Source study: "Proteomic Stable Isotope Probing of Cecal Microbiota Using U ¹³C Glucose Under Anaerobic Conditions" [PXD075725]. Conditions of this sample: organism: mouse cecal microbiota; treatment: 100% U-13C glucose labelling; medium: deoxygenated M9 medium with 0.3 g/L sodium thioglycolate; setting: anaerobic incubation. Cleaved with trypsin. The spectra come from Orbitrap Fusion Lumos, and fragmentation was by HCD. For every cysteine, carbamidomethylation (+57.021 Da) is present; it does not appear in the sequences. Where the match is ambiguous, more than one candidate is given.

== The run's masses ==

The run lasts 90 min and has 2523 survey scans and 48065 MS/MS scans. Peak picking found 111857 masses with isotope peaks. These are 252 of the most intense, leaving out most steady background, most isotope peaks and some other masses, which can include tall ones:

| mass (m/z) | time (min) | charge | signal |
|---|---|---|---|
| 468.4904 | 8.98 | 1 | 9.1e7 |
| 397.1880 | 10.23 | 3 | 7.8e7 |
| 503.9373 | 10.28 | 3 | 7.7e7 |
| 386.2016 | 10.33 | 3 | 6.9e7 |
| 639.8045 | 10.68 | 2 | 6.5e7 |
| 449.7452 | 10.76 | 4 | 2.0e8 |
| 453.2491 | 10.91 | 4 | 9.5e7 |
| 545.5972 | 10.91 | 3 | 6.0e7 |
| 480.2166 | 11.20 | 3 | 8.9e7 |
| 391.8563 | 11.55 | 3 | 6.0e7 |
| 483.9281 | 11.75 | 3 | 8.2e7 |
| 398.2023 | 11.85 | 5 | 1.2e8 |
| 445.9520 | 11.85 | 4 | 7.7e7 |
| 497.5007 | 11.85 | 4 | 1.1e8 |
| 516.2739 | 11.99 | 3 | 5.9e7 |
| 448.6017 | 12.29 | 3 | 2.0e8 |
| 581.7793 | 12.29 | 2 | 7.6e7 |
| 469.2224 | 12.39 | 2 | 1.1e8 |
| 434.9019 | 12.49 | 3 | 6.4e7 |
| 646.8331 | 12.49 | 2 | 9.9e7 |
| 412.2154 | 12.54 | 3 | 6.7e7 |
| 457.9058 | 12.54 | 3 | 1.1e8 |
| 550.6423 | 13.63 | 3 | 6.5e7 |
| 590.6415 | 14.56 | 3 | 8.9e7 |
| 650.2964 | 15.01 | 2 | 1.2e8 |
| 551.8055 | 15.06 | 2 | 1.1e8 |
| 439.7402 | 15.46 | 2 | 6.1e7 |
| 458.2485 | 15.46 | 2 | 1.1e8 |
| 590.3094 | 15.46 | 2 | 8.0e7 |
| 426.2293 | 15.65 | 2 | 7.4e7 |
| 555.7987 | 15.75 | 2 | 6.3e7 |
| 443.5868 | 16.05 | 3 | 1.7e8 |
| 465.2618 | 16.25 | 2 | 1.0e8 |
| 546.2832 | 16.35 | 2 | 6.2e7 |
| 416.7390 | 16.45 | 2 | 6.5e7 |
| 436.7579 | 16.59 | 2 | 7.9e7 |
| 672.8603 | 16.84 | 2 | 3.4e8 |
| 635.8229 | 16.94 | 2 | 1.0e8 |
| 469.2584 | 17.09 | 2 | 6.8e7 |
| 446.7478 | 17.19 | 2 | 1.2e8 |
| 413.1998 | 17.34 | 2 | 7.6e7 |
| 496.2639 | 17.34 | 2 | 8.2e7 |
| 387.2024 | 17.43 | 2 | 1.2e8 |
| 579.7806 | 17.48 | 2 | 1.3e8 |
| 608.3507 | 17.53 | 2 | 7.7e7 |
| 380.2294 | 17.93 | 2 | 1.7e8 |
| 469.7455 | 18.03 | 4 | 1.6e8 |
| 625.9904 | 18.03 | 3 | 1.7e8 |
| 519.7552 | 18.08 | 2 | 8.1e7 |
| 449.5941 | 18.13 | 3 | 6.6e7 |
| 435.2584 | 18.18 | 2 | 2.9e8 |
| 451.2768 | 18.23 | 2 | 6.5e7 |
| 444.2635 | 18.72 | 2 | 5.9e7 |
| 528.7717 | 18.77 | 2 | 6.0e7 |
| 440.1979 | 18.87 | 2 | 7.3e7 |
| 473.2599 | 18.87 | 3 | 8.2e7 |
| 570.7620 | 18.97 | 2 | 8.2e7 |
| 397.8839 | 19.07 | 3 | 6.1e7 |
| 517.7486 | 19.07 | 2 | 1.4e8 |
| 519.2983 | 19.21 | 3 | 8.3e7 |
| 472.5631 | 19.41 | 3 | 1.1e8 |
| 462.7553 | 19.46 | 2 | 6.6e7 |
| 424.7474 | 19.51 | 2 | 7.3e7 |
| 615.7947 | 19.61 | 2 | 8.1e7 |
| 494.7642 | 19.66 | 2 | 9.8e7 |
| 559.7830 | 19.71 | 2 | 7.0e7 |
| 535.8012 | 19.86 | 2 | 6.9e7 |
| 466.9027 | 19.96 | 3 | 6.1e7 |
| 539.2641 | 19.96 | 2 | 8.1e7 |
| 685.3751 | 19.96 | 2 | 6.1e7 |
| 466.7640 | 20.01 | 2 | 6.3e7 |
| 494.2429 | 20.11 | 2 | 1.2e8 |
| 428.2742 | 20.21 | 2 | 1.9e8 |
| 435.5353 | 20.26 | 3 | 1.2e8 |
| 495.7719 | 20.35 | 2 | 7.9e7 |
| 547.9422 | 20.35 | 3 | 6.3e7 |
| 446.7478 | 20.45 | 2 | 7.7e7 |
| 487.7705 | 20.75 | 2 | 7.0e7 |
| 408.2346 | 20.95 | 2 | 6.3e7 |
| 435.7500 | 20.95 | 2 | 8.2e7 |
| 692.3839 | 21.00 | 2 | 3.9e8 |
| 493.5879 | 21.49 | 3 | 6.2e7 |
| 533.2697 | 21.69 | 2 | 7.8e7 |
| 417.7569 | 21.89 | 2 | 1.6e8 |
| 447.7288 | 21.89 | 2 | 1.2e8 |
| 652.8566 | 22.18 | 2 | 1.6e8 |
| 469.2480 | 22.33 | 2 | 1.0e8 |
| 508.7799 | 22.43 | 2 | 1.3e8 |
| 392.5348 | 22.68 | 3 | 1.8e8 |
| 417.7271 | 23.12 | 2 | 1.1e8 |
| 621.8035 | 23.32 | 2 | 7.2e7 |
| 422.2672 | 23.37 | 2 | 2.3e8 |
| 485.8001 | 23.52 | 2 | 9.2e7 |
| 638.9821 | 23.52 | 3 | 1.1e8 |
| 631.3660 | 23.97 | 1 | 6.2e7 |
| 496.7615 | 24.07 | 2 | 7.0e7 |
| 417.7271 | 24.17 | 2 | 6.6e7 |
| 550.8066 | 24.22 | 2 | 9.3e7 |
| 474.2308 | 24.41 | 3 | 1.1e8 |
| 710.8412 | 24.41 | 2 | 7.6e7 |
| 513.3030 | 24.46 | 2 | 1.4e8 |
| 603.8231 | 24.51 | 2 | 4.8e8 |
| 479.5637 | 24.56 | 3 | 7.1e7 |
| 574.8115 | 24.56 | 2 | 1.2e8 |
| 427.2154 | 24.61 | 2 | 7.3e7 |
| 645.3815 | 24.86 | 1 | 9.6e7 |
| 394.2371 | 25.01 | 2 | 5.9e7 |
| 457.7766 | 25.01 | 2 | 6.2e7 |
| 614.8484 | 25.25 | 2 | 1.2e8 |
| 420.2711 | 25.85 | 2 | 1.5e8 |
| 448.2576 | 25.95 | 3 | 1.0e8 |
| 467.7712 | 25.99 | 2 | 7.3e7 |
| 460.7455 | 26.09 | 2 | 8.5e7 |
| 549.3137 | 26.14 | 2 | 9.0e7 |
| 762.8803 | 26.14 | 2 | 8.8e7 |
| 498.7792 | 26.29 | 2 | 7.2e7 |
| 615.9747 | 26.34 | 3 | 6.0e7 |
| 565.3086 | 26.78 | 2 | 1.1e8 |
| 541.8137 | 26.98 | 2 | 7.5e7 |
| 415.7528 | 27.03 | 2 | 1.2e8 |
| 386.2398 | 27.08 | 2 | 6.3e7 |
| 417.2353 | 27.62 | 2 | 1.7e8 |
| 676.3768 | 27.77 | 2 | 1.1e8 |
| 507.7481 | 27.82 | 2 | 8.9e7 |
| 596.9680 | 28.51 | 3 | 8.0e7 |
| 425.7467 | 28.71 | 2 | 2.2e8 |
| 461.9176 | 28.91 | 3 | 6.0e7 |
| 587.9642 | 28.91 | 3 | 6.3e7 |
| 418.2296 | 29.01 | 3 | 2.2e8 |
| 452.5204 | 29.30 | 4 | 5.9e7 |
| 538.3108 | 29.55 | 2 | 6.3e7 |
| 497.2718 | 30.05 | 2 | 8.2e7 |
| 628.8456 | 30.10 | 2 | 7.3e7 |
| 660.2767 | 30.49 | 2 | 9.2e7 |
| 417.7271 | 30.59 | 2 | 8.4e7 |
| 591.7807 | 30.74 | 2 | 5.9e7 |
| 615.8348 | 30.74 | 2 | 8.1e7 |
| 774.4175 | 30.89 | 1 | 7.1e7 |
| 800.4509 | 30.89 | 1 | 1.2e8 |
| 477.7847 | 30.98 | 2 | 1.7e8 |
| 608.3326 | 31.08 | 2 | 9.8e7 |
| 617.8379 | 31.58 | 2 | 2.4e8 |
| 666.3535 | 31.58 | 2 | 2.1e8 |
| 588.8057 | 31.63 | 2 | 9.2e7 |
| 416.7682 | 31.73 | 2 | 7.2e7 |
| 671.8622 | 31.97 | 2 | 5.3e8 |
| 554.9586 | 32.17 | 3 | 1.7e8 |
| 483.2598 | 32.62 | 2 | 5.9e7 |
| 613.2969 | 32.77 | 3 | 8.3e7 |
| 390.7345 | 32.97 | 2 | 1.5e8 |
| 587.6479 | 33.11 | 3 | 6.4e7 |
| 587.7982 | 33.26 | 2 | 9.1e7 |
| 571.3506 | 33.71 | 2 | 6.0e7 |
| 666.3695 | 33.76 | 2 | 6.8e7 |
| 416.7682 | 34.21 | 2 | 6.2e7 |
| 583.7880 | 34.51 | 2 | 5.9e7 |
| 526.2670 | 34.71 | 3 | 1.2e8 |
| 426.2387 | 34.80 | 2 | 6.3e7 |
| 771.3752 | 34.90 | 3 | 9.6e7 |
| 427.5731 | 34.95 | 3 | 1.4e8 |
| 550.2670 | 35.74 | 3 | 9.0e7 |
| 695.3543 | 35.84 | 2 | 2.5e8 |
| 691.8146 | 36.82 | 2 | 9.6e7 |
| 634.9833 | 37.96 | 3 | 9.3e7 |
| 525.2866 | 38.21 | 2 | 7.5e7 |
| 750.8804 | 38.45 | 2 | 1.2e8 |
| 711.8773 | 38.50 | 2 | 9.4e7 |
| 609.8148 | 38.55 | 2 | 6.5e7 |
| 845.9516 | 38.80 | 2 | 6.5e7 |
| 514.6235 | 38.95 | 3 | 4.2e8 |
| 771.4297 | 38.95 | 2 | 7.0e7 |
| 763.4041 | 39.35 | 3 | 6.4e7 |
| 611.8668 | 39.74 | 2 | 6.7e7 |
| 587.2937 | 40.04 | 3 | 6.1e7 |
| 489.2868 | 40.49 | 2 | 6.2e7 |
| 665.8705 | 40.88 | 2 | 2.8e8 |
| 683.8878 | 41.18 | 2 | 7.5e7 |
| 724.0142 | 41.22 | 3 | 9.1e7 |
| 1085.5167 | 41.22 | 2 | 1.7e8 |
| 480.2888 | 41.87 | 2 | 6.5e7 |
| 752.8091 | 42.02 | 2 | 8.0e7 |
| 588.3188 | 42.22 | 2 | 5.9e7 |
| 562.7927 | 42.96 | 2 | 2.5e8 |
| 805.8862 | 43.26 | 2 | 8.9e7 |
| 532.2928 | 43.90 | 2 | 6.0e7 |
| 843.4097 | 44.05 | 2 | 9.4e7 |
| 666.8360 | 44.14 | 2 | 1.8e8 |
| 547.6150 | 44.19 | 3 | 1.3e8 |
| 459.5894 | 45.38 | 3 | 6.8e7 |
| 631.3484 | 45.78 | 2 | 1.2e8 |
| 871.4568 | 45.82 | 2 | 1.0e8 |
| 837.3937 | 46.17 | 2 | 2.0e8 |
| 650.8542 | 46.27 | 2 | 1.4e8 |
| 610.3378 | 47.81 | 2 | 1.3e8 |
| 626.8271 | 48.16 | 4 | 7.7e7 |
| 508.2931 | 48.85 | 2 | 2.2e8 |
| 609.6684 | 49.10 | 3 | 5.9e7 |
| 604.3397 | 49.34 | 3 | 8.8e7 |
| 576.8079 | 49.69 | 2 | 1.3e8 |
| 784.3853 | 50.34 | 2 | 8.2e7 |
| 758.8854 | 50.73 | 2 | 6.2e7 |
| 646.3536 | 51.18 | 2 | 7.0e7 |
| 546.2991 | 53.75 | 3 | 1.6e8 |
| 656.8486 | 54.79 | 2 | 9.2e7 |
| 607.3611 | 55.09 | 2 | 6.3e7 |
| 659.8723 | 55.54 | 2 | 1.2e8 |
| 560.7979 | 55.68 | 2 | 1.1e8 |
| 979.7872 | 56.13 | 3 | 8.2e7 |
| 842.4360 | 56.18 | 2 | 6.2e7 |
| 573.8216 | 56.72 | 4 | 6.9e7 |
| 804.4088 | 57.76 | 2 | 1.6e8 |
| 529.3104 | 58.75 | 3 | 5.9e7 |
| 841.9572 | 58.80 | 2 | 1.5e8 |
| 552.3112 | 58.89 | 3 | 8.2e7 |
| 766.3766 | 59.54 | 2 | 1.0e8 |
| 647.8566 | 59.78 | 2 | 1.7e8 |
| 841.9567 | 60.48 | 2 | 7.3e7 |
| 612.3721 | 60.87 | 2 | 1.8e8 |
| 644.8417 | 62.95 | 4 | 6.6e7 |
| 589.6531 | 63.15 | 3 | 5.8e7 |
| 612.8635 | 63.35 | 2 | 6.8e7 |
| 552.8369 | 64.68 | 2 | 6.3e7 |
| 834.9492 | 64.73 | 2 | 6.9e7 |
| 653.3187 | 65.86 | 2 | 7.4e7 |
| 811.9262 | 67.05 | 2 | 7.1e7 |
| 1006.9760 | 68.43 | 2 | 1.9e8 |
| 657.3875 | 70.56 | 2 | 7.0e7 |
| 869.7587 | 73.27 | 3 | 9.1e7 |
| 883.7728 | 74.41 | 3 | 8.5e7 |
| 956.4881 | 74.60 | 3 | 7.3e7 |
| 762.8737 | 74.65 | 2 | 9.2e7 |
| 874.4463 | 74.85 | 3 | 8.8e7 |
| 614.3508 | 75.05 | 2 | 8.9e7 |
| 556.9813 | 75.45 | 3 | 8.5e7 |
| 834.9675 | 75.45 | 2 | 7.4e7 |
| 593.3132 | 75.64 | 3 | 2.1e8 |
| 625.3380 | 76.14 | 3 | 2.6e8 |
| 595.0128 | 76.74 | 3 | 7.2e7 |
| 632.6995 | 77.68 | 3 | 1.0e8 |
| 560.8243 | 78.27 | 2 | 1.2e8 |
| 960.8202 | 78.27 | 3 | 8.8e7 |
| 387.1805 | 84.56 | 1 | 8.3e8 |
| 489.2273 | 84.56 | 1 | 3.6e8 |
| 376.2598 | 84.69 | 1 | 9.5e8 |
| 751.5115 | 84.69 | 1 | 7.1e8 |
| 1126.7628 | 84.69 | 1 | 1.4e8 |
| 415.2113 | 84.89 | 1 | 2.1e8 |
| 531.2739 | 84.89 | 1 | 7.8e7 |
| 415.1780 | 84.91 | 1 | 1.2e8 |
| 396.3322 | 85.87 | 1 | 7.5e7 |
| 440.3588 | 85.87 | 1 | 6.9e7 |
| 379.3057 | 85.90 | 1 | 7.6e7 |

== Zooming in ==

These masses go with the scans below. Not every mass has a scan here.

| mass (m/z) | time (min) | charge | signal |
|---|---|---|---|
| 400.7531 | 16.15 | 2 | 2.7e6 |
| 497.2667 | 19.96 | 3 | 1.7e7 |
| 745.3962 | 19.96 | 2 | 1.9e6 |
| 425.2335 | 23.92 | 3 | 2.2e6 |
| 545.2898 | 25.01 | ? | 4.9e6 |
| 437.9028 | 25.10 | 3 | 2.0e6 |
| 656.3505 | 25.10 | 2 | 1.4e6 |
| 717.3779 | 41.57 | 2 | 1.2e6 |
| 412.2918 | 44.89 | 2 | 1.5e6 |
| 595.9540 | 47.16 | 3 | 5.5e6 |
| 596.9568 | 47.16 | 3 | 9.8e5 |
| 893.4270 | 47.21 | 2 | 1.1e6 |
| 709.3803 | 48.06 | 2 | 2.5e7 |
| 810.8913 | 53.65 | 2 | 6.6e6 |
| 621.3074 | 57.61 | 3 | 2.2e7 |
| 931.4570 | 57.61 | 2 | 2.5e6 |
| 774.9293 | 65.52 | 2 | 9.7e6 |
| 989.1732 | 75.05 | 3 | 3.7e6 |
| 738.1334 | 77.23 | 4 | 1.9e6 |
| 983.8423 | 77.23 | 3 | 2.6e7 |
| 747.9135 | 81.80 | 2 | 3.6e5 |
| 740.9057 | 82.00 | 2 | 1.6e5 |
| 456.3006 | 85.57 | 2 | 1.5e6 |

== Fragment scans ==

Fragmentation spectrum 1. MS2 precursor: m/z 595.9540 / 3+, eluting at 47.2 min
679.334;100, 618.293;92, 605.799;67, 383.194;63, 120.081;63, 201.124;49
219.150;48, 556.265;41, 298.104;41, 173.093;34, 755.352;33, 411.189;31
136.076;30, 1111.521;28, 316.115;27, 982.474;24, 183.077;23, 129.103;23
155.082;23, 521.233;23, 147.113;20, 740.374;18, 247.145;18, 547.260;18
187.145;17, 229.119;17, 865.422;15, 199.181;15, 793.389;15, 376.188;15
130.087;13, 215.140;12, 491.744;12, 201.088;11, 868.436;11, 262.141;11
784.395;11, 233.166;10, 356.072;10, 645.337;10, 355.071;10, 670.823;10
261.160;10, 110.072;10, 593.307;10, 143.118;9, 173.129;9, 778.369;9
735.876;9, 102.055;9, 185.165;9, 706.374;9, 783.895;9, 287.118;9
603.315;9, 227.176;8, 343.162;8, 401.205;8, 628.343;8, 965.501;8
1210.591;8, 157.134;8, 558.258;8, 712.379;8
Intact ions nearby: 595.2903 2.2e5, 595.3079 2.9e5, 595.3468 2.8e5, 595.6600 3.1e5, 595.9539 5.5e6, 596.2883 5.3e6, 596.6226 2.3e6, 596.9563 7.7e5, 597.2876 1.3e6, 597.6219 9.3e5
Peak labels: y1+ (147.113), y2+ (262.141), y6+ (618.293), y7+ (755.352), y8+ (868.436), y9+ (982.474), y9++ (491.744), y10+ (1111.521), y10++ (556.265), y11+ (1210.591), y11++ (605.799), y12++ (679.334), y13++ (735.876), y14++ (793.389), b2+ (201.088), b3+ (316.115), y1-H2O+ (129.103), y1-NH3+ (130.087), y10-H2O++ (547.260), y12-NH3++ (670.823), b2-H2O+ (183.077), b3-H2O+ (298.104), b4-H2O+ (411.189), b5-H2O+ (558.258), a1+ (102.055), a2+ (173.093), int(PG) (155.082), int(DI-CO) (201.124), int(FV-CO) (219.150), int(DI) (229.119), int(IF-CO) (233.166), int(FV) (247.145), int(IF) (261.160), int(VEN) (343.162), int(DIF) (376.188), imm(H) (110.072), imm(F) (120.081)
Peptide: EADIFVENLHPGAMDK
Chance of being right: 99%
Other contenders: none found

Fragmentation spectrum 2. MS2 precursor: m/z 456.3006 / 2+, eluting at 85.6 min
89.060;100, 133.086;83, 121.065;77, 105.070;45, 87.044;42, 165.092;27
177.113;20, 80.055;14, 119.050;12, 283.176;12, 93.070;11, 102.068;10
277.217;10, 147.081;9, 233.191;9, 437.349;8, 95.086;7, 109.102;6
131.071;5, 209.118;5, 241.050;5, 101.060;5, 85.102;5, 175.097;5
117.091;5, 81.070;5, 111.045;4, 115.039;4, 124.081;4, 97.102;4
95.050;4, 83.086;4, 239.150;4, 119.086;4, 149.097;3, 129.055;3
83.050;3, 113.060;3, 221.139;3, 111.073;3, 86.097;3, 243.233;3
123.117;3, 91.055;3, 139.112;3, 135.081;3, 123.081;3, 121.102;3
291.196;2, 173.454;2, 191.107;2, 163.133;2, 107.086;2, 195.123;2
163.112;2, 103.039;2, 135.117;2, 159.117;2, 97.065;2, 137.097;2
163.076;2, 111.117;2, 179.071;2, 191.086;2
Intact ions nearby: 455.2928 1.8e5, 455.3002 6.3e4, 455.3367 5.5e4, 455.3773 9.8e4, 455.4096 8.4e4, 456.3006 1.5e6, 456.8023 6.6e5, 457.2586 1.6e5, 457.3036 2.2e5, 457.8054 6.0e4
Peak labels: -
Peptide: unassigned

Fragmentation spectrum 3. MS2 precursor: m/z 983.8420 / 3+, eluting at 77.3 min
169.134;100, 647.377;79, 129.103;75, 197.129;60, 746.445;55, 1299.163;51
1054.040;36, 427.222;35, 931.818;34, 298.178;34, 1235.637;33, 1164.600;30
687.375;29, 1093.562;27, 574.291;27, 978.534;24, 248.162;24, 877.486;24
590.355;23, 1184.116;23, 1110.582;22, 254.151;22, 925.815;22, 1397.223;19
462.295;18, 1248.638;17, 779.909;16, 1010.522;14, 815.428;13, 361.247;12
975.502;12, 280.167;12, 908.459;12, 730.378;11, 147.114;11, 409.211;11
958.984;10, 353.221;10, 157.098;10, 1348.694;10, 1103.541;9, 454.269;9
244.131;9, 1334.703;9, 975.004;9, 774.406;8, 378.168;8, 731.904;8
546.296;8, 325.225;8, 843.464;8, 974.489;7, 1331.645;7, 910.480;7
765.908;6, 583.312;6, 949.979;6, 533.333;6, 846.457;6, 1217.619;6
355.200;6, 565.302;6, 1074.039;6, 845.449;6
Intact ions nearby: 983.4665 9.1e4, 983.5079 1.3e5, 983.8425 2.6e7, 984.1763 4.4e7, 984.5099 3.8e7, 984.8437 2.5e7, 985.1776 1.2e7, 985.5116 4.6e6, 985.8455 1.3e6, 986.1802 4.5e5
Peak labels: y1+ (147.114), y2+ (248.162), y3+ (361.247), y4+ (462.295), y5+ (533.333), y6+ (590.355), y7+ (647.377), y8+ (746.445), y9+ (877.486), y10+ (978.534), y11+ (1093.562), y12+ (1164.600), y13+ (1235.637), y14+ (1334.703), y15++ (731.904), y18++ (910.480), y19++ (975.004), y20++ (1010.522), y21++ (1054.040), y22++ (1110.582), y23++ (1184.116), y24++ (1248.638), y25++ (1299.163), y26++ (1348.694), y27++ (1397.223), y27+++ (931.818), b2+ (157.098), b3+ (254.151), b4+ (353.221), b5+ (454.269), b6+ (583.312), b7+ (730.378), b8+ (843.464), y12-NH3++ (574.291), y13-H2O+ (1217.619), b6-H2O+ (565.302), a2+ (129.103), a4+ (325.225), int(VP-CO) (169.134), int(VP) (197.129), int(DK) (244.131), int(PVT-H2O) (280.167), int(PVT) (298.178), int(TEF) (378.168), int(PVTE) (427.222), int(PVTEFL) (687.375), y19++ M+1 (975.502)
Peptide: GVPVTEFLSAEELDKVAADTMVGGATLTK
Chance of being right: 99%
Other contenders: none found

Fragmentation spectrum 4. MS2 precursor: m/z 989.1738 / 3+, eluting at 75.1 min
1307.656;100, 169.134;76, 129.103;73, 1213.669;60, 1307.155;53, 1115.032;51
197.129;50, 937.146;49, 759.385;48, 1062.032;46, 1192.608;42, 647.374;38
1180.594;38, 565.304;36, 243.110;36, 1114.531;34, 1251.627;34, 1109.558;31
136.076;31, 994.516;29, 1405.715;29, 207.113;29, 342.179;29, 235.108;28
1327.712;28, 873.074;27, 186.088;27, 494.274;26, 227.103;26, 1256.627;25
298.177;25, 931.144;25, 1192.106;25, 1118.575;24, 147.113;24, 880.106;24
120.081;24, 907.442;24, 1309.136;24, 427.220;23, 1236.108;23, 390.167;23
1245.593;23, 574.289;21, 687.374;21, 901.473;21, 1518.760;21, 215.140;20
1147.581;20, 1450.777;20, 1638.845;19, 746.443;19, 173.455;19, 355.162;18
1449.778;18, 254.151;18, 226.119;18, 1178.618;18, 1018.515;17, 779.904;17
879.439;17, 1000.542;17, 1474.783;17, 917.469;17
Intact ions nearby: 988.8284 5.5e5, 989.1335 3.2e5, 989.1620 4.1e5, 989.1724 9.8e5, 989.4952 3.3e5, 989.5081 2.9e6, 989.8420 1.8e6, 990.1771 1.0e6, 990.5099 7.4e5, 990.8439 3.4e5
Compared with scan 3, this peptide measures about 16.00 Da heavier. The peaks in common include scan 3's b3+, y1+, y7+ and y8+. Shifted by that mass, divided by the ion's charge: that scan's y11+ to 1109.558, y12+ to 1180.594, y13+ to 1251.627, y20++ to 1018.515, y21++ to 1062.032.
Peak labels: y1+ (147.113), y7+ (647.374), y8+ (746.443), y11+ (1109.558), y12+ (1180.594), y13+ (1251.627), y20++ (1018.515), y21++ (1062.032), y22++ (1118.575), y23++ (1192.106), y24++ (1256.627), y25++ (1307.155), y27+++ (937.146), b3+ (254.151), b6-H2O+ (565.304), a2+ (129.103), int(GGA) (186.088), int(PVT) (298.177), int(PVTE) (427.220), int(PVTEF) (574.289), int(PVTEFL) (687.374), imm(F) (120.081), y23++ M+1 (1192.608), y25++ M+1 (1307.656)
Peptide: GVPVTEFLSAEELDKVAADTM(+15.99)VGGATLTK
Chance of being right: 99%
Other contenders: none found

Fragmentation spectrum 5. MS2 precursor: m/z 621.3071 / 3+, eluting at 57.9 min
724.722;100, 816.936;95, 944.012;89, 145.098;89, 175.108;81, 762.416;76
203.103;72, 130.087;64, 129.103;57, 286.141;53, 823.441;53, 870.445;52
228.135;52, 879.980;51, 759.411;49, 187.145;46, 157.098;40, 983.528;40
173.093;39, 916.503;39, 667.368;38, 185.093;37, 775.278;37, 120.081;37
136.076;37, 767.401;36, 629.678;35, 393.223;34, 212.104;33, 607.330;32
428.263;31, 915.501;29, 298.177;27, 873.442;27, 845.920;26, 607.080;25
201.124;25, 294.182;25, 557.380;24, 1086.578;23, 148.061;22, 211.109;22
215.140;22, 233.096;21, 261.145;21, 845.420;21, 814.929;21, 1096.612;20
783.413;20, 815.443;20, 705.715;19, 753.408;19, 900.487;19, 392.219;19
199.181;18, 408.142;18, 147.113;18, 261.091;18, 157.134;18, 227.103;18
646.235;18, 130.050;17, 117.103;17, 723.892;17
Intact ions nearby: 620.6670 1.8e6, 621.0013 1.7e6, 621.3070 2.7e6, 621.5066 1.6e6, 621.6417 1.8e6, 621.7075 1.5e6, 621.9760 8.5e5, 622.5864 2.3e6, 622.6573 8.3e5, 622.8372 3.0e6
Peak labels: y1+ (147.113), y7+ (783.413), y8+ (870.445), y9+ (983.528), y10+ (1096.612), y14++ (845.420), b2+ (173.093), y1-H2O+ (129.103), y1-NH3+ (130.087), a2+ (145.098), imm(Y) (136.076), y14++ M+1 (845.920)
Peptide: TADYEWLLSANLSHNK
Chance of being right: 90%
Other contenders: none found

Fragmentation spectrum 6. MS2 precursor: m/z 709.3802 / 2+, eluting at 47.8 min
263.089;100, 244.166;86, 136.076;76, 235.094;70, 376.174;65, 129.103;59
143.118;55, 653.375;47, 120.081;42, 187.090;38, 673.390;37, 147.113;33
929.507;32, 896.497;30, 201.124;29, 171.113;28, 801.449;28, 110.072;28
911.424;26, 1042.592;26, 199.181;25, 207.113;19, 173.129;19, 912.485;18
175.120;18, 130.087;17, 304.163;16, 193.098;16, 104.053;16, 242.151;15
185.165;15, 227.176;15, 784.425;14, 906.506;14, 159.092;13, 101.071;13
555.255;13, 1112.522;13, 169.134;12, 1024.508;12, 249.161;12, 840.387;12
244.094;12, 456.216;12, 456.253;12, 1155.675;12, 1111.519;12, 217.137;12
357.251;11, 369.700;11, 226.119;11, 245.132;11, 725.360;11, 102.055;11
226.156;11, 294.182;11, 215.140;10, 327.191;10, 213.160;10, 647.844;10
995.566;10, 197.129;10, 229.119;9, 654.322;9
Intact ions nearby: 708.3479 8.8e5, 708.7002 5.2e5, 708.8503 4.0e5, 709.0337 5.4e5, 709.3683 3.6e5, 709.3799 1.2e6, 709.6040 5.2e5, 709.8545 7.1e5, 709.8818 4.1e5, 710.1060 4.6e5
Peak labels: y1+ (147.113), y2+ (244.166), y3+ (357.251), y7+ (673.390), y8+ (801.449), y9+ (929.507), y10+ (1042.592), y11+ (1155.675), b2+ (263.089), b3+ (376.174), y1-H2O+ (129.103), y1-NH3+ (130.087), y2-H2O+ (226.156), y8-NH3+ (784.425), y9-NH3+ (912.485), y9-H2O++ (456.253), a2+ (235.094), imm(Q) (101.071), imm(M) (104.053)
Peptide: MMLLQQGTSALPK
Chance of being right: 99%
Other contenders: none found

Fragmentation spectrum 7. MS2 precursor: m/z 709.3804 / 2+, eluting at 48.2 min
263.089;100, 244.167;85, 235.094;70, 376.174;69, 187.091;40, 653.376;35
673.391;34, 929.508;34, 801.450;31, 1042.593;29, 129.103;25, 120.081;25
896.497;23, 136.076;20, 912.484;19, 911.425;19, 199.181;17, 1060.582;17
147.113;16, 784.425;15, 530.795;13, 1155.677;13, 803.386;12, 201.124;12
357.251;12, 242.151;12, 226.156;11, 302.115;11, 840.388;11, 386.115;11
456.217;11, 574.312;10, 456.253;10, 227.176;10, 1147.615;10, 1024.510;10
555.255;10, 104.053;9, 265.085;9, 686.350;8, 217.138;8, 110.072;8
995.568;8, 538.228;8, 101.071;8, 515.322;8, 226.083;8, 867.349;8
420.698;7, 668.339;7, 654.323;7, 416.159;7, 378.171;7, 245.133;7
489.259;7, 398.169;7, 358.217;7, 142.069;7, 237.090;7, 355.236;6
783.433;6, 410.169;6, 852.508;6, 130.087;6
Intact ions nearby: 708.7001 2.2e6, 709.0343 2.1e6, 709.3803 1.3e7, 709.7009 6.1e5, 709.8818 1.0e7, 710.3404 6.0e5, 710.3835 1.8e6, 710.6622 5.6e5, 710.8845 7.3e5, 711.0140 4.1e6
The same precursor as scan 6 and at about the same time. Recurring here: that scan's y1+, y2+, y3+, y7+, y8+, y9+, y10+ and y11+.
Peak labels: y1+ (147.113), y2+ (244.167), y3+ (357.251), y5+ (515.322), y7+ (673.391), y8+ (801.450), y9+ (929.508), y10+ (1042.593), y11+ (1155.677), b2+ (263.089), b3+ (376.174), b4+ (489.259), y1-H2O+ (129.103), y1-NH3+ (130.087), y2-H2O+ (226.156), y8-H2O+ (783.433), y8-NH3+ (784.425), y9-NH3+ (912.484), y9-H2O++ (456.253), a2+ (235.094), int(LL-CO) (199.181), int(ML-CO) (217.138), int(LL) (227.176), int(LQ) (242.151), int(ML) (245.133), int(LLQ) (355.236), int(MLL) (358.217), imm(Q) (101.071), imm(M) (104.053)
Peptide: MMLLQQGTSALPK
Chance of being right: 99%
Other contenders: none found

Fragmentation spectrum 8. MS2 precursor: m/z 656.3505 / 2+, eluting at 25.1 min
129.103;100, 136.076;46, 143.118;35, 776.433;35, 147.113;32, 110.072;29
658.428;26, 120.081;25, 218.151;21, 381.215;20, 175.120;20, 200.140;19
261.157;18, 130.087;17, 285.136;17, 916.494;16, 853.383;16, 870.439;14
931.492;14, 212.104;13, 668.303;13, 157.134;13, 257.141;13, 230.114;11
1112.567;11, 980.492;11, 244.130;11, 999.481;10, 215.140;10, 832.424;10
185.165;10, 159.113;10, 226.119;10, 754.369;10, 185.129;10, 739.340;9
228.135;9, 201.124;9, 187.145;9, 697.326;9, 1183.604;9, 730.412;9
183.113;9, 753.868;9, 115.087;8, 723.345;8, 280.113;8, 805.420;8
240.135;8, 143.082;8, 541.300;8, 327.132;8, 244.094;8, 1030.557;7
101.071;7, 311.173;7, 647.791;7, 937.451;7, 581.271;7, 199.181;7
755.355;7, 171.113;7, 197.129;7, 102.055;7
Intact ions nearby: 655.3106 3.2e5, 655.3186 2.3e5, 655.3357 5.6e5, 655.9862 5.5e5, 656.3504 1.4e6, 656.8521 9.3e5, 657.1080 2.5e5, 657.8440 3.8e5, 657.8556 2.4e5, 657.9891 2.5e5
Peak labels: y1+ (147.113), y2+ (218.151), y3+ (381.215), y8+ (870.439), y9+ (999.481), y10+ (1112.567), y11+ (1183.604), b2+ (200.140), b8+ (832.424), b9+ (931.492), y1-H2O+ (129.103), y1-NH3+ (130.087), y2-NH3+ (201.124), b2-NH3+ (183.113), int(GAD) (244.094), imm(E) (102.055), imm(F) (120.081), imm(Y) (136.076)
Peptide: KALEGADFVYAK
Chance of being right: 99%
Other contenders: none found

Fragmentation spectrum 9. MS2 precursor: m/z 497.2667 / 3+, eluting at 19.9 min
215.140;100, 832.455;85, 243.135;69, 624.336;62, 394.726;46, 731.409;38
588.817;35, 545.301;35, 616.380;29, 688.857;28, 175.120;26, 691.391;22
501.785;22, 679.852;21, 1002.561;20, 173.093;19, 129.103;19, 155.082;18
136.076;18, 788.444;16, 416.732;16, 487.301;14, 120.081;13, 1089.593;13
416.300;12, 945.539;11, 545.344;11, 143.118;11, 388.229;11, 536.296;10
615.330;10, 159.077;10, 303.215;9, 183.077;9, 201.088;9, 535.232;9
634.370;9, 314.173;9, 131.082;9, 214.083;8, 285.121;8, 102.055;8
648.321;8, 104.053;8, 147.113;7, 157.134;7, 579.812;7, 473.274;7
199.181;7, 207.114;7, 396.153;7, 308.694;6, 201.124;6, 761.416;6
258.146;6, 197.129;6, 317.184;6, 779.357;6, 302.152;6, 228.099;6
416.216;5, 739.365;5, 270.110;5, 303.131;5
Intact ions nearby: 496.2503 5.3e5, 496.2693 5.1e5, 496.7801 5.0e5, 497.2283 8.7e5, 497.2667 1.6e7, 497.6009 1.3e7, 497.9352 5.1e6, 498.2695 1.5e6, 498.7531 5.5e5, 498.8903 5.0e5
Peak labels: y1+ (175.120), y2+ (303.215), y3+ (416.300), y4+ (545.344), y5+ (616.380), y5++ (308.694), y6+ (731.409), y7+ (832.455), y7++ (416.732), y8+ (945.539), y8++ (473.274), y9+ (1002.561), y9++ (501.785), y10+ (1089.593), y10++ (545.301), y11++ (588.817), y12++ (624.336), y13++ (688.857), b2+ (243.135), b3+ (314.173), y10-H2O++ (536.296), y11-H2O++ (579.812), y12-H2O++ (615.330), y13-H2O++ (679.852), a2+ (215.140), int(AS-CO) (131.082), int(AS) (159.077), int(EA-CO) (173.093), int(EA-H2O) (183.077), int(EA) (201.088), int(SGL) (258.146), int(ASSG) (303.131), imm(E) (102.055)
Peptide: IEASSGLTDAEIKR
Chance of being right: 99%
Other contenders: none found

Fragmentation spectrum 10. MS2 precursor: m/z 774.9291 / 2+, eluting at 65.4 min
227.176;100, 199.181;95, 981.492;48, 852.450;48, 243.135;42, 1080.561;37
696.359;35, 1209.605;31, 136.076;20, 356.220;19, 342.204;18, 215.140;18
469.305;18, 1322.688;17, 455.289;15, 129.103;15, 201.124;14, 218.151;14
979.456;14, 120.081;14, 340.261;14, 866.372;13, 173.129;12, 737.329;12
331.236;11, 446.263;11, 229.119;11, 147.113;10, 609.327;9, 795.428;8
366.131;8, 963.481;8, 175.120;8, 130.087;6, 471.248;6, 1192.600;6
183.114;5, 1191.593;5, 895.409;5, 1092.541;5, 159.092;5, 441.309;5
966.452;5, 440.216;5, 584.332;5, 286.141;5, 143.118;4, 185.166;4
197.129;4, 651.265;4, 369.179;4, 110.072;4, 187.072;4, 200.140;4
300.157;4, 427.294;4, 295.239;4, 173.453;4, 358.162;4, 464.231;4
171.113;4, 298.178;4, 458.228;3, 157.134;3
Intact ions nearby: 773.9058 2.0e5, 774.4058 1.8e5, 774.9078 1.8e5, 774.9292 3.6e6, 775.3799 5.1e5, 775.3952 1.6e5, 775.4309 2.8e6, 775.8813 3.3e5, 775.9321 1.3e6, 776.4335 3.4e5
Peak labels: y1+ (147.113), y2+ (218.151), y3+ (331.236), y4+ (446.263), y5+ (609.327), y6+ (696.359), y7+ (795.428), y8+ (852.450), y9+ (981.492), y10+ (1080.561), y11+ (1209.605), y12+ (1322.688), b2+ (227.176), b3+ (340.261), b4+ (469.305), y1-H2O+ (129.103), y1-NH3+ (130.087), y2-H2O+ (200.140), y2-NH3+ (201.124), y9-H2O+ (963.481), y11-H2O+ (1191.593), a2+ (199.181), a4+ (441.309), int(EG) (187.072), int(IE-CO) (215.140), int(EV) (229.119), int(IE) (243.135), int(VEG) (286.141), int(DIA) (300.157), int(IEV) (342.204), int(LIE) (356.220), int(EVE) (358.162), int(SYD) (366.131), int(LIEV) (455.289), int(IEVE) (471.248), imm(Y) (136.076), y11-H2O+ M+1 (1192.600)
Peptide: ILIEVEGVSYDIAK
Chance of being right: 50%
Other contenders: IIIEVEGVSYDIAK (prob. 50%)
Mass alone cannot separate the I and L versions.
Probably co-isolated: SLADALLEGTDMSAR (2+, m/z 775.38): y1+ (175.120), b5+ (458.228), y4+ (464.231), y7+ (737.329), y8+ (866.372), y9+ (979.456), y10+ (1092.541)

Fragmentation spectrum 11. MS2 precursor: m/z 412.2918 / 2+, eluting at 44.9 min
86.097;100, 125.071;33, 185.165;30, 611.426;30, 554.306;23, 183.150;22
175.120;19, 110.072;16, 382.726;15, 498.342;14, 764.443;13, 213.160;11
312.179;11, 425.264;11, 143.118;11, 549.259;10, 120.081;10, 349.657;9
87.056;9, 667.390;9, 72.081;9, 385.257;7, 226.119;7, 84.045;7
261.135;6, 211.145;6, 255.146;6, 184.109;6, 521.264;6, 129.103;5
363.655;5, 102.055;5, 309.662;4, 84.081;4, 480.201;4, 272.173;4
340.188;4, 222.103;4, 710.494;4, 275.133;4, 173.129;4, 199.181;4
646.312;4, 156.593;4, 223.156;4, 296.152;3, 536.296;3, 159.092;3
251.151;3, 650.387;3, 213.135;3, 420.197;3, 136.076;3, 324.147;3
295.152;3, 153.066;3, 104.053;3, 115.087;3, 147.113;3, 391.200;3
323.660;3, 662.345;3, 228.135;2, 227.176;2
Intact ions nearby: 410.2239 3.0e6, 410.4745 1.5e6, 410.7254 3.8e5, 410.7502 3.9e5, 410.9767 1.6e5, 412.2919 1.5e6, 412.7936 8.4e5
Peak labels: y1+ (175.120), y2+ (272.173), y3+ (385.257), y4+ (498.342), y5+ (611.426), y6+ (710.494), b2+ (213.160), y2-NH3+ (255.146), a2+ (185.165), imm(V) (72.081), imm(L/I) (86.097)
Peptide: IVILLPR
Chance of being right: 95%
Other contenders: none found

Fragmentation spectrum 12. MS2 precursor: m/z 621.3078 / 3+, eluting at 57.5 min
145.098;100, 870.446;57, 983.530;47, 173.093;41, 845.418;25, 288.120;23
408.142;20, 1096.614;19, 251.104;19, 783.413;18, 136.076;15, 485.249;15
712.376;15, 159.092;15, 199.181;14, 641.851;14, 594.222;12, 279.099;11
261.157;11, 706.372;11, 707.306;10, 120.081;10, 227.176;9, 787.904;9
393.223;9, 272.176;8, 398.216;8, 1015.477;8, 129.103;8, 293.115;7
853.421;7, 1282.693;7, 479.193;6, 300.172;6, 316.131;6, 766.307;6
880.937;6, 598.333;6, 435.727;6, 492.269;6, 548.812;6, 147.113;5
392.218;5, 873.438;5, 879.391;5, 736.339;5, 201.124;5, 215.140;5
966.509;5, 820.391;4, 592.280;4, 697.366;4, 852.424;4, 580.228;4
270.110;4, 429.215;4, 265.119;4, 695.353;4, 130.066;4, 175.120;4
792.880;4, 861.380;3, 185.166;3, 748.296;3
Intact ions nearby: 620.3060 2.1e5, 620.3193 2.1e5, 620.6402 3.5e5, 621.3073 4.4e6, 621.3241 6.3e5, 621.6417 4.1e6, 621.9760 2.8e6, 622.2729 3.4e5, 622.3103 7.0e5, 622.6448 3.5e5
The same precursor as scan 5 and at about the same time. The peaks in common include scan 5's b2+, y1+, y7+, y8+, y9+, y10+ and y14++.
Peak labels: y1+ (147.113), y2+ (261.157), y3+ (398.216), y4+ (485.249), y5+ (598.333), y6+ (712.376), y7+ (783.413), y8+ (870.446), y8++ (435.727), y9+ (983.530), y9++ (492.269), y10+ (1096.614), y10++ (548.812), y11+ (1282.693), y11++ (641.851), y12++ (706.372), y13++ (787.904), y14++ (845.418), y15++ (880.937), b2+ (173.093), b3+ (288.120), b5+ (580.228), b6+ (766.307), b7+ (879.391), y1-H2O+ (129.103), y6-NH3+ (695.353), y8-NH3+ (853.421), y9-NH3+ (966.509), y12-H2O++ (697.366), b3-H2O+ (270.110), b6-H2O+ (748.296), b7-H2O+ (861.380), b14-NH3++ (792.880), a2+ (145.098), int(LL-CO) (199.181), int(LS) (201.124), int(LL) (227.176), int(DY-CO) (251.104), int(YE-CO) (265.119), int(WL-CO) (272.176), int(DY) (279.099), int(YE) (293.115), int(WL) (300.172), int(EW) (316.131), int(DYE) (408.142), int(EWL) (429.215), int(YEW) (479.193), int(YEWL) (592.280), int(DYEW) (594.222), imm(Y) (136.076), imm(W) (159.092)
Peptide: TADYEWLLSANLSHNK
Chance of being right: 99%
Other contenders: none found

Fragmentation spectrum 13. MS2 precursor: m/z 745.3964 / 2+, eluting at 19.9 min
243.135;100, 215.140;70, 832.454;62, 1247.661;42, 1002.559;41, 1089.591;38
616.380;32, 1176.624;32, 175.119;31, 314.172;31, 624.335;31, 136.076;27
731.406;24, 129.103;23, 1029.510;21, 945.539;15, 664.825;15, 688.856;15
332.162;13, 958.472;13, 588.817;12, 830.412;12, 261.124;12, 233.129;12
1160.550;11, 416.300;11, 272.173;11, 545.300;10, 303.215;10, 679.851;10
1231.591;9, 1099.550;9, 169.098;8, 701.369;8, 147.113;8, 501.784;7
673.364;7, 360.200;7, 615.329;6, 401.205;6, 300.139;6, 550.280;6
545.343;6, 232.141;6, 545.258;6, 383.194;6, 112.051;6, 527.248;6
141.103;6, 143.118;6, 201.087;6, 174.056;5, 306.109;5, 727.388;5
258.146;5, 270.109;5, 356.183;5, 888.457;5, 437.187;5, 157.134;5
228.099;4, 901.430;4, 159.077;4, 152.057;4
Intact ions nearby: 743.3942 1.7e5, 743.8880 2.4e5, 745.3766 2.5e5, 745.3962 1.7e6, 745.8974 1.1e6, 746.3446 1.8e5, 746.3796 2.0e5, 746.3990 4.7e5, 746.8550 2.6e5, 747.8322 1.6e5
Same neutral mass as scan 9, in a different charge state and at about the same time. Shared peaks include that scan's y8+, y9+, y9++, y10+, y10++, y11++, y12++ and y13++.
Peak labels: y1+ (175.119), y2+ (303.215), y3+ (416.300), y4+ (545.343), y5+ (616.380), y6+ (731.406), y7+ (832.454), y8+ (945.539), y9+ (1002.559), y9++ (501.784), y10+ (1089.591), y10++ (545.300), y11+ (1176.624), y11++ (588.817), y12+ (1247.661), y12++ (624.335), y13++ (688.856), b2+ (243.135), b3+ (314.172), b4+ (401.205), b6+ (545.258), y12-H2O++ (615.329), y13-H2O++ (679.851), b4-H2O+ (383.194), b6-H2O+ (527.248), a2+ (215.140), int(AS) (159.077), int(EA) (201.087), int(SGL) (258.146)
Peptide: IEASSGLTDAEIKR
Chance of being right: 99%
Other contenders: none found
Probably co-isolated: YPAMAQENNIQGR (2+, m/z 746.35): y2+ (232.141), b2+ (261.124), b3+ (332.162), y3+ (360.200), y6+ (701.369), y7+ (830.412), y8+ (958.472), y9+ (1029.510), y10+ (1160.550), y11+ (1231.591)

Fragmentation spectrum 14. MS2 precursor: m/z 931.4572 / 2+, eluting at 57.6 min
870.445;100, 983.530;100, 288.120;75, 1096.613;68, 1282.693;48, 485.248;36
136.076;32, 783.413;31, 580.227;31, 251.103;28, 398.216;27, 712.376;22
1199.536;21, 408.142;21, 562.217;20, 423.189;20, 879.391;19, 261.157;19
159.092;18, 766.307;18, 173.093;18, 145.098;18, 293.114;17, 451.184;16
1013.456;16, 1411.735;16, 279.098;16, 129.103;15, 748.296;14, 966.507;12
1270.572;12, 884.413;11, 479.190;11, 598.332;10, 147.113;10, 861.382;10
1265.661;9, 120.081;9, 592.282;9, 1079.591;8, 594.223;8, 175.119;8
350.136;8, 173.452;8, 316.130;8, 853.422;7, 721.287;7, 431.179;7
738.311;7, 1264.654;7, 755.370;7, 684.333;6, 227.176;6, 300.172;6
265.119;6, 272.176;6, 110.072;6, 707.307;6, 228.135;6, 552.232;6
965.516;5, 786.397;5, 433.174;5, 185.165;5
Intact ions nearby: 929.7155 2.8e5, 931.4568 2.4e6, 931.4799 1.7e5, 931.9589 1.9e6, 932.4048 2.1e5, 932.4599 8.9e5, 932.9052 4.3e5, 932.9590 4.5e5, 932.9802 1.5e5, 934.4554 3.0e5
Same neutral mass as scan 5, in a different charge state and at about the same time. The peaks in common include scan 5's b2+, y1+, y7+, y8+, y9+ and y10+.
Peak labels: y1+ (147.113), y2+ (261.157), y3+ (398.216), y4+ (485.248), y5+ (598.332), y6+ (712.376), y7+ (783.413), y8+ (870.445), y9+ (983.530), y10+ (1096.613), y11+ (1282.693), y12+ (1411.735), b2+ (173.093), b3+ (288.120), b4+ (451.184), b5+ (580.227), b6+ (766.307), b7+ (879.391), y1-H2O+ (129.103), y8-NH3+ (853.422), y9-H2O+ (965.516), y9-NH3+ (966.507), y10-NH3+ (1079.591), y11-NH3+ (1265.661), b4-H2O+ (433.174), b5-H2O+ (562.217), b6-H2O+ (748.296), b7-H2O+ (861.382), a2+ (145.098), a4+ (423.189), a5+ (552.232), a6+ (738.311), int(LL) (227.176), int(NL) (228.135), int(DY-CO) (251.103), int(YE-CO) (265.119), int(WL-CO) (272.176), int(DY) (279.098), int(YE) (293.114), int(WL) (300.172), int(EW) (316.130), int(ADY) (350.136), int(DYE) (408.142), int(YEW) (479.190), int(YEWL) (592.282), int(DYEW) (594.223), imm(H) (110.072), imm(Y) (136.076), imm(W) (159.092)
Peptide: TADYEWLLSANLSHNK
Chance of being right: 99%
Other contenders: none found
Probably co-isolated: SDIDYAWEEASTTYGR (2+, m/z 932.40): y1+ (175.119), b4+ (431.179), y6+ (684.333), y7+ (755.370), y8+ (884.413), y9+ (1013.456), y10+ (1199.536), y11+ (1270.572)

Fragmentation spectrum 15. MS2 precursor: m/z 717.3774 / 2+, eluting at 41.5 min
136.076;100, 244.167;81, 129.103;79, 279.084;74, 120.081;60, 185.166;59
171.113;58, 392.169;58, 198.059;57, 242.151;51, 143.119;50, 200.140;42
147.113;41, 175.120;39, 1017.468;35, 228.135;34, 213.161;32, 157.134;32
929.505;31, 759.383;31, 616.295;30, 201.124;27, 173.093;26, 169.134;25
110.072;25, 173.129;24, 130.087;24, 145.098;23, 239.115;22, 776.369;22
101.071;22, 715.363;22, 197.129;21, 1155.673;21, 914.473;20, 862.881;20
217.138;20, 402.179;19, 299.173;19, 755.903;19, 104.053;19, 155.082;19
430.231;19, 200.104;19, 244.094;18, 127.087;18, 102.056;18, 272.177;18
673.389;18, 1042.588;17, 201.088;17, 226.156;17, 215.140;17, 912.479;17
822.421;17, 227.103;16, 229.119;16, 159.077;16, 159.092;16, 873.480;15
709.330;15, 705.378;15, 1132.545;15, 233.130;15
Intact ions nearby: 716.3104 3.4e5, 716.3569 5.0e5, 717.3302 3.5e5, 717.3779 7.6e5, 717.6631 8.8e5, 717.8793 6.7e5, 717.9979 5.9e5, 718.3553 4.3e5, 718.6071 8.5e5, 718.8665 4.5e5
Against scan 7, the neutral mass is about 15.99 Da heavier. Shared peaks include that scan's y1+, y2+, y7+, y9+, y10+ and y11+. Moved by the same mass: that scan's b2+ to 279.084, b3+ to 392.169.
Peak labels: y1+ (147.113), y2+ (244.167), y7+ (673.389), y9+ (929.505), y10+ (1042.588), y11+ (1155.673), b2+ (279.084), b3+ (392.169), y1-H2O+ (129.103), y1-NH3+ (130.087), y2-H2O+ (226.156), y9-NH3+ (912.479), imm(Q) (101.071), imm(M) (104.053)
Peptide: M(+15.99)MLLQQGTSALPK
Chance of being right: 55%
Other contenders: MM(+15.99)LLQQGTSALPK (prob. 45%)
The site of the modification is ambiguous.

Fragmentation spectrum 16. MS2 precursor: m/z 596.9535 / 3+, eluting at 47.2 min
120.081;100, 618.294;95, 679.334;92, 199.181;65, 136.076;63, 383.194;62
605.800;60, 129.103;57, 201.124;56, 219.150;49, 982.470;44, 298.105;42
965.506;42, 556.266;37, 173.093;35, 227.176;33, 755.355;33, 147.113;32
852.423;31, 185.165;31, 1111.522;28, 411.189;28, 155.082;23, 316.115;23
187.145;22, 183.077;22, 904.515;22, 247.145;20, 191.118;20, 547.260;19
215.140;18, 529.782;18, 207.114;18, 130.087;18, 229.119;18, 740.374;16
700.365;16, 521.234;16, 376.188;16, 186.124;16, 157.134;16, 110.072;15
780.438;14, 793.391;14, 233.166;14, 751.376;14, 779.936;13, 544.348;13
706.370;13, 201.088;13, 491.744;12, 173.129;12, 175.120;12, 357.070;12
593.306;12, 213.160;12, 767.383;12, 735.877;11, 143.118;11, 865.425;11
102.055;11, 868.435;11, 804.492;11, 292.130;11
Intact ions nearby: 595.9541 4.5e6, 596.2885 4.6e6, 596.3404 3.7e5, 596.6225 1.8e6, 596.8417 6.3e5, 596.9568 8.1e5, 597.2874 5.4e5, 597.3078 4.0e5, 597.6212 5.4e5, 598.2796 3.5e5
Peak labels: y1+ (147.113), y6+ (618.294), y7+ (755.355), y8+ (868.435), y9++ (491.744), y10+ (1111.522), y10++ (556.266), y11++ (605.800), y12++ (679.334), y13++ (735.877), y14++ (793.391), b2+ (201.088), b3+ (316.115), y1-H2O+ (129.103), y1-NH3+ (130.087), y10-H2O++ (547.260), b2-H2O+ (183.077), b3-H2O+ (298.105), b4-H2O+ (411.189), a1+ (102.055), a2+ (173.093), int(PG) (155.082), int(DI-CO) (201.124), int(FV-CO) (219.150), int(DI) (229.119), int(FV) (247.145), int(DIF) (376.188), imm(H) (110.072), imm(F) (120.081)
Peptide: EADIFVENLHPGAMDK via the M+3 peak
Chance of being right: 90%
Other contenders: none found

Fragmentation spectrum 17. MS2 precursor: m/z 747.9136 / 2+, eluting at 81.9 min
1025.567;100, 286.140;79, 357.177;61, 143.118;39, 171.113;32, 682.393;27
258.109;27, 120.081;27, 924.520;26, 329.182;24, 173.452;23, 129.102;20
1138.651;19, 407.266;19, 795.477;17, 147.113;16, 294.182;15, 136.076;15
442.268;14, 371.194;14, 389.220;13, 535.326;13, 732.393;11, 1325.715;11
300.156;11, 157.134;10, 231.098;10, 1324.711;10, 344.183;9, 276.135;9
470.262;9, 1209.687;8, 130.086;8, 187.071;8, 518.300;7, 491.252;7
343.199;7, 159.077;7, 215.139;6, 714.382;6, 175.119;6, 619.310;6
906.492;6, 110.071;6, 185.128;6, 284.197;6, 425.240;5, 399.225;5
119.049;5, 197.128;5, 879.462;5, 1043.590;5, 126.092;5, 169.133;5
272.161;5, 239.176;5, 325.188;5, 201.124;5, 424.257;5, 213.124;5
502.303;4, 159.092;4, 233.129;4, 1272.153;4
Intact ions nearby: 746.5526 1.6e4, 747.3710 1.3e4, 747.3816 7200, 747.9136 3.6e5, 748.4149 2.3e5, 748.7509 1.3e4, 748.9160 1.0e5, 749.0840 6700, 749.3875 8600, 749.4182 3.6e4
Peak labels: -
Peptide: no confident match

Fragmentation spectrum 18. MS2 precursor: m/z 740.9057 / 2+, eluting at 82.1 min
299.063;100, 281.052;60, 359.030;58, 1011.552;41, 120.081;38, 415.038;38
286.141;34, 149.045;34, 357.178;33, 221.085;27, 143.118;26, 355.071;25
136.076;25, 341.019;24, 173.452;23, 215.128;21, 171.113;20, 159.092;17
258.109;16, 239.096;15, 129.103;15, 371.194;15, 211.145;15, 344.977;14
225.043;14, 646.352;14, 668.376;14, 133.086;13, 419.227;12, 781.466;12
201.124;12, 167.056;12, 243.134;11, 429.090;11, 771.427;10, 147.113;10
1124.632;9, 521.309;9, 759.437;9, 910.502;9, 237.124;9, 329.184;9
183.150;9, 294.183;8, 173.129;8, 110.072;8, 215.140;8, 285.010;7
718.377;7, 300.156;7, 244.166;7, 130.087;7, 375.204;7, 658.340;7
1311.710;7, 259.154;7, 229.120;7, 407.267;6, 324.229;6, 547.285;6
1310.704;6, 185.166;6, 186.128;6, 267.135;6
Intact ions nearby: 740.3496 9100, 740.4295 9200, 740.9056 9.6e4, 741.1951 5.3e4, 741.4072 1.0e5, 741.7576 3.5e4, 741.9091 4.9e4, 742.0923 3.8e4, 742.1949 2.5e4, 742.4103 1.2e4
Peak labels: y1+ (147.113), y2+ (294.183), y3+ (407.267), y4+ (521.309), y5+ (668.376), y6+ (781.466), y7+ (910.502), y8+ (1011.552), y9+ (1124.632), y11+ (1310.704), b2+ (171.113), b3+ (286.141), b4+ (357.178), y1-H2O+ (129.103), y1-NH3+ (130.087), a2+ (143.118), a4+ (329.184), int(ADA) (258.109), int(DAI) (300.156), int(ADAI) (371.194), int(IFN) (375.204), imm(F) (120.081), y11+ M+1 (1311.710)
Peptide: VADAITEIFNLFK
Chance of being right: 99%
Other contenders: none found

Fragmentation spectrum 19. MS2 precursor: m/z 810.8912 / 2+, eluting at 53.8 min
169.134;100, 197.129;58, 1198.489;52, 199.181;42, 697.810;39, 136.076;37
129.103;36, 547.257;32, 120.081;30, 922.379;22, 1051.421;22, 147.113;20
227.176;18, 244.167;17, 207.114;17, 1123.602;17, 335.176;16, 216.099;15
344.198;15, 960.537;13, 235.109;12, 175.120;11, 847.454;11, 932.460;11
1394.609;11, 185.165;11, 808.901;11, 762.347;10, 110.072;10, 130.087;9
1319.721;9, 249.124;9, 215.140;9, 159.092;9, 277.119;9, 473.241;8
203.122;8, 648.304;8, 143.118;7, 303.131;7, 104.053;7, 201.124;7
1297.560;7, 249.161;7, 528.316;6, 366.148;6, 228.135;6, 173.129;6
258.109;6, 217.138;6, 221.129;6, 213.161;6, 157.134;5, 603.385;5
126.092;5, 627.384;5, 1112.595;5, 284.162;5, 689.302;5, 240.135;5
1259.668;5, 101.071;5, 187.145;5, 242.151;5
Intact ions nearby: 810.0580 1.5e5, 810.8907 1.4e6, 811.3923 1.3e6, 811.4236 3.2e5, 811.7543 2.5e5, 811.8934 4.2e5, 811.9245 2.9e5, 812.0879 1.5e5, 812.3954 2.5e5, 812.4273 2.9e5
Peak labels: y1+ (147.113), y3+ (335.176), y5+ (547.257), y6+ (648.304), y7+ (762.347), y8+ (922.379), y9+ (1051.421), y10+ (1198.489), y11+ (1297.560), y12+ (1394.609), y12++ (697.810), b2+ (227.176), y1-H2O+ (129.103), y1-NH3+ (130.087), y12-NH3++ (689.302), a2+ (199.181), int(PVF) (344.198), int(PVFE) (473.241), imm(M) (104.053), imm(F) (120.081)
Peptide: LLPVFECNTPDGMK
Chance of being right: 99%
Other contenders: none found

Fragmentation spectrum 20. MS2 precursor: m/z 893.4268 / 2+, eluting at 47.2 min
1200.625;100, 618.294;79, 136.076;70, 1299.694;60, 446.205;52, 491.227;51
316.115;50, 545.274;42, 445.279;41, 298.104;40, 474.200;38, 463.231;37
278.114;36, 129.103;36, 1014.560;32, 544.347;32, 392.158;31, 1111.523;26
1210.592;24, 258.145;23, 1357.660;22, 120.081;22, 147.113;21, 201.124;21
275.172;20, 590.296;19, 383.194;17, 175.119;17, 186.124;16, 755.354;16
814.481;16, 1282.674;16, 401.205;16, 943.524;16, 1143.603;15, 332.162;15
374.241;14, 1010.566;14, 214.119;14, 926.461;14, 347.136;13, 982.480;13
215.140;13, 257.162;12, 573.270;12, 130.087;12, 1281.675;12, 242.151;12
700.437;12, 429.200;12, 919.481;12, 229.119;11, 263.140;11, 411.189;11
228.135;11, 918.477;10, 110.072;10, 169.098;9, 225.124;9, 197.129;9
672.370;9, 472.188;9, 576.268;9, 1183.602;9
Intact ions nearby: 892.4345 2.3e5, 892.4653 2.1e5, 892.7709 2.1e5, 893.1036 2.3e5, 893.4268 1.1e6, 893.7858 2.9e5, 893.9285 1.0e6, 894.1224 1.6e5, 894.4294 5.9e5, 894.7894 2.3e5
The same neutral mass as scan 1, at another charge and at about the same time. Recurring here: that scan's b3+, y1+, y6+, y7+, y9+, y10+ and y11+.
Peak labels: y1+ (147.113), y6+ (618.294), y7+ (755.354), y9+ (982.480), y10+ (1111.523), y11+ (1210.592), y12+ (1357.660), b3+ (316.115), b4+ (429.200), b5+ (576.268), y1-H2O+ (129.103), y1-NH3+ (130.087), y4-H2O+ (446.205), b3-H2O+ (298.104), b4-H2O+ (411.189), a4+ (401.205), int(PGAMD) (472.188), imm(H) (110.072), imm(F) (120.081)
Peptide: EADIFVENLHPGAMDK
Chance of being right: 99%
Other contenders: none found

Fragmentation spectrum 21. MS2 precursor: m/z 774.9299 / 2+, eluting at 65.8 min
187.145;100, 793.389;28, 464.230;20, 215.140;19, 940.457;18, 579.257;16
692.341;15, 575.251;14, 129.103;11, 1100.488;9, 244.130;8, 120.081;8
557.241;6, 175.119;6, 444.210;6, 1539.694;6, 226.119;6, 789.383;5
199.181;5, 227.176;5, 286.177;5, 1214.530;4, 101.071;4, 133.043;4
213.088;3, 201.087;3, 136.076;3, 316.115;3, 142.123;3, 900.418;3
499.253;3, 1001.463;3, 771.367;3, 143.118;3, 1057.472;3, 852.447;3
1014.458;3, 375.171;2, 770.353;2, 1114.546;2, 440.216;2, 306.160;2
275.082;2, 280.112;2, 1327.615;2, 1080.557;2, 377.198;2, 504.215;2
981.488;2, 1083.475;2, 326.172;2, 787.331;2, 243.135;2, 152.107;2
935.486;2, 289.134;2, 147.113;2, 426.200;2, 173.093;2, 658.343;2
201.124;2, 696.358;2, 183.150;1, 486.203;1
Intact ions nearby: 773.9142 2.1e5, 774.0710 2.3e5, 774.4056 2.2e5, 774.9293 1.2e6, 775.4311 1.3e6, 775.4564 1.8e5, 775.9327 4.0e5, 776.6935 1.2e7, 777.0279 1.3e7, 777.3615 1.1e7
Peak labels: y1+ (147.113), y6+ (696.358), y8+ (852.447), y9+ (981.488), y10+ (1080.557), b2+ (227.176), y1-H2O+ (129.103), y2-NH3+ (201.124), a2+ (199.181), imm(Y) (136.076)
Peptide: ILIEVEGVSYDIAK
Chance of being right: 45%
Other contenders: IIIEVEGVSYDIAK (prob. 45%)
Mass alone cannot separate the I and L versions.

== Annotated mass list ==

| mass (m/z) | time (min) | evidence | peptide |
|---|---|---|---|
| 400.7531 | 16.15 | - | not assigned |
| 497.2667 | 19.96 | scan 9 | IEASSGLTDAEIKR |
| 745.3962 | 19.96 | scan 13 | IEASSGLTDAEIKR |
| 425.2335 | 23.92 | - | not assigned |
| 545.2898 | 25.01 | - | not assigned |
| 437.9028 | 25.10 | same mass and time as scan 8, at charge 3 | KALEGADFVYAK |
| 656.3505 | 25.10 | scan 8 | KALEGADFVYAK |
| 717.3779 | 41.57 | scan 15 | M(+15.99)MLLQQGTSALPK (site uncertain) |
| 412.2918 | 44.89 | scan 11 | IVILLPR |
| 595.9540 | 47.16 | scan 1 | EADIFVENLHPGAMDK |
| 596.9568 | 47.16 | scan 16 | EADIFVENLHPGAMDK via the M+3 peak |
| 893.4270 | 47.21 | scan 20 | EADIFVENLHPGAMDK |
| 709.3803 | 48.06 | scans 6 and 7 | MMLLQQGTSALPK |
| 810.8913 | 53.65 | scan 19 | LLPVFECNTPDGMK |
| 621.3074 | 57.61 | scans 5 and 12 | TADYEWLLSANLSHNK |
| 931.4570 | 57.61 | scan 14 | TADYEWLLSANLSHNK |
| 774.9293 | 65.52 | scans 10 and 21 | ILIEVEGVSYDIAK (I or L uncertain) |
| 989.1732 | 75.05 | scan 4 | GVPVTEFLSAEELDKVAADTM(+15.99)VGGATLTK |
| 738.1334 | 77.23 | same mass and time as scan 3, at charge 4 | GVPVTEFLSAEELDKVAADTMVGGATLTK |
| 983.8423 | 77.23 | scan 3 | GVPVTEFLSAEELDKVAADTMVGGATLTK |
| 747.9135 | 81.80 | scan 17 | not assigned |
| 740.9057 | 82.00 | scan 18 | VADAITEIFNLFK |
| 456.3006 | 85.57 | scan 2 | not assigned |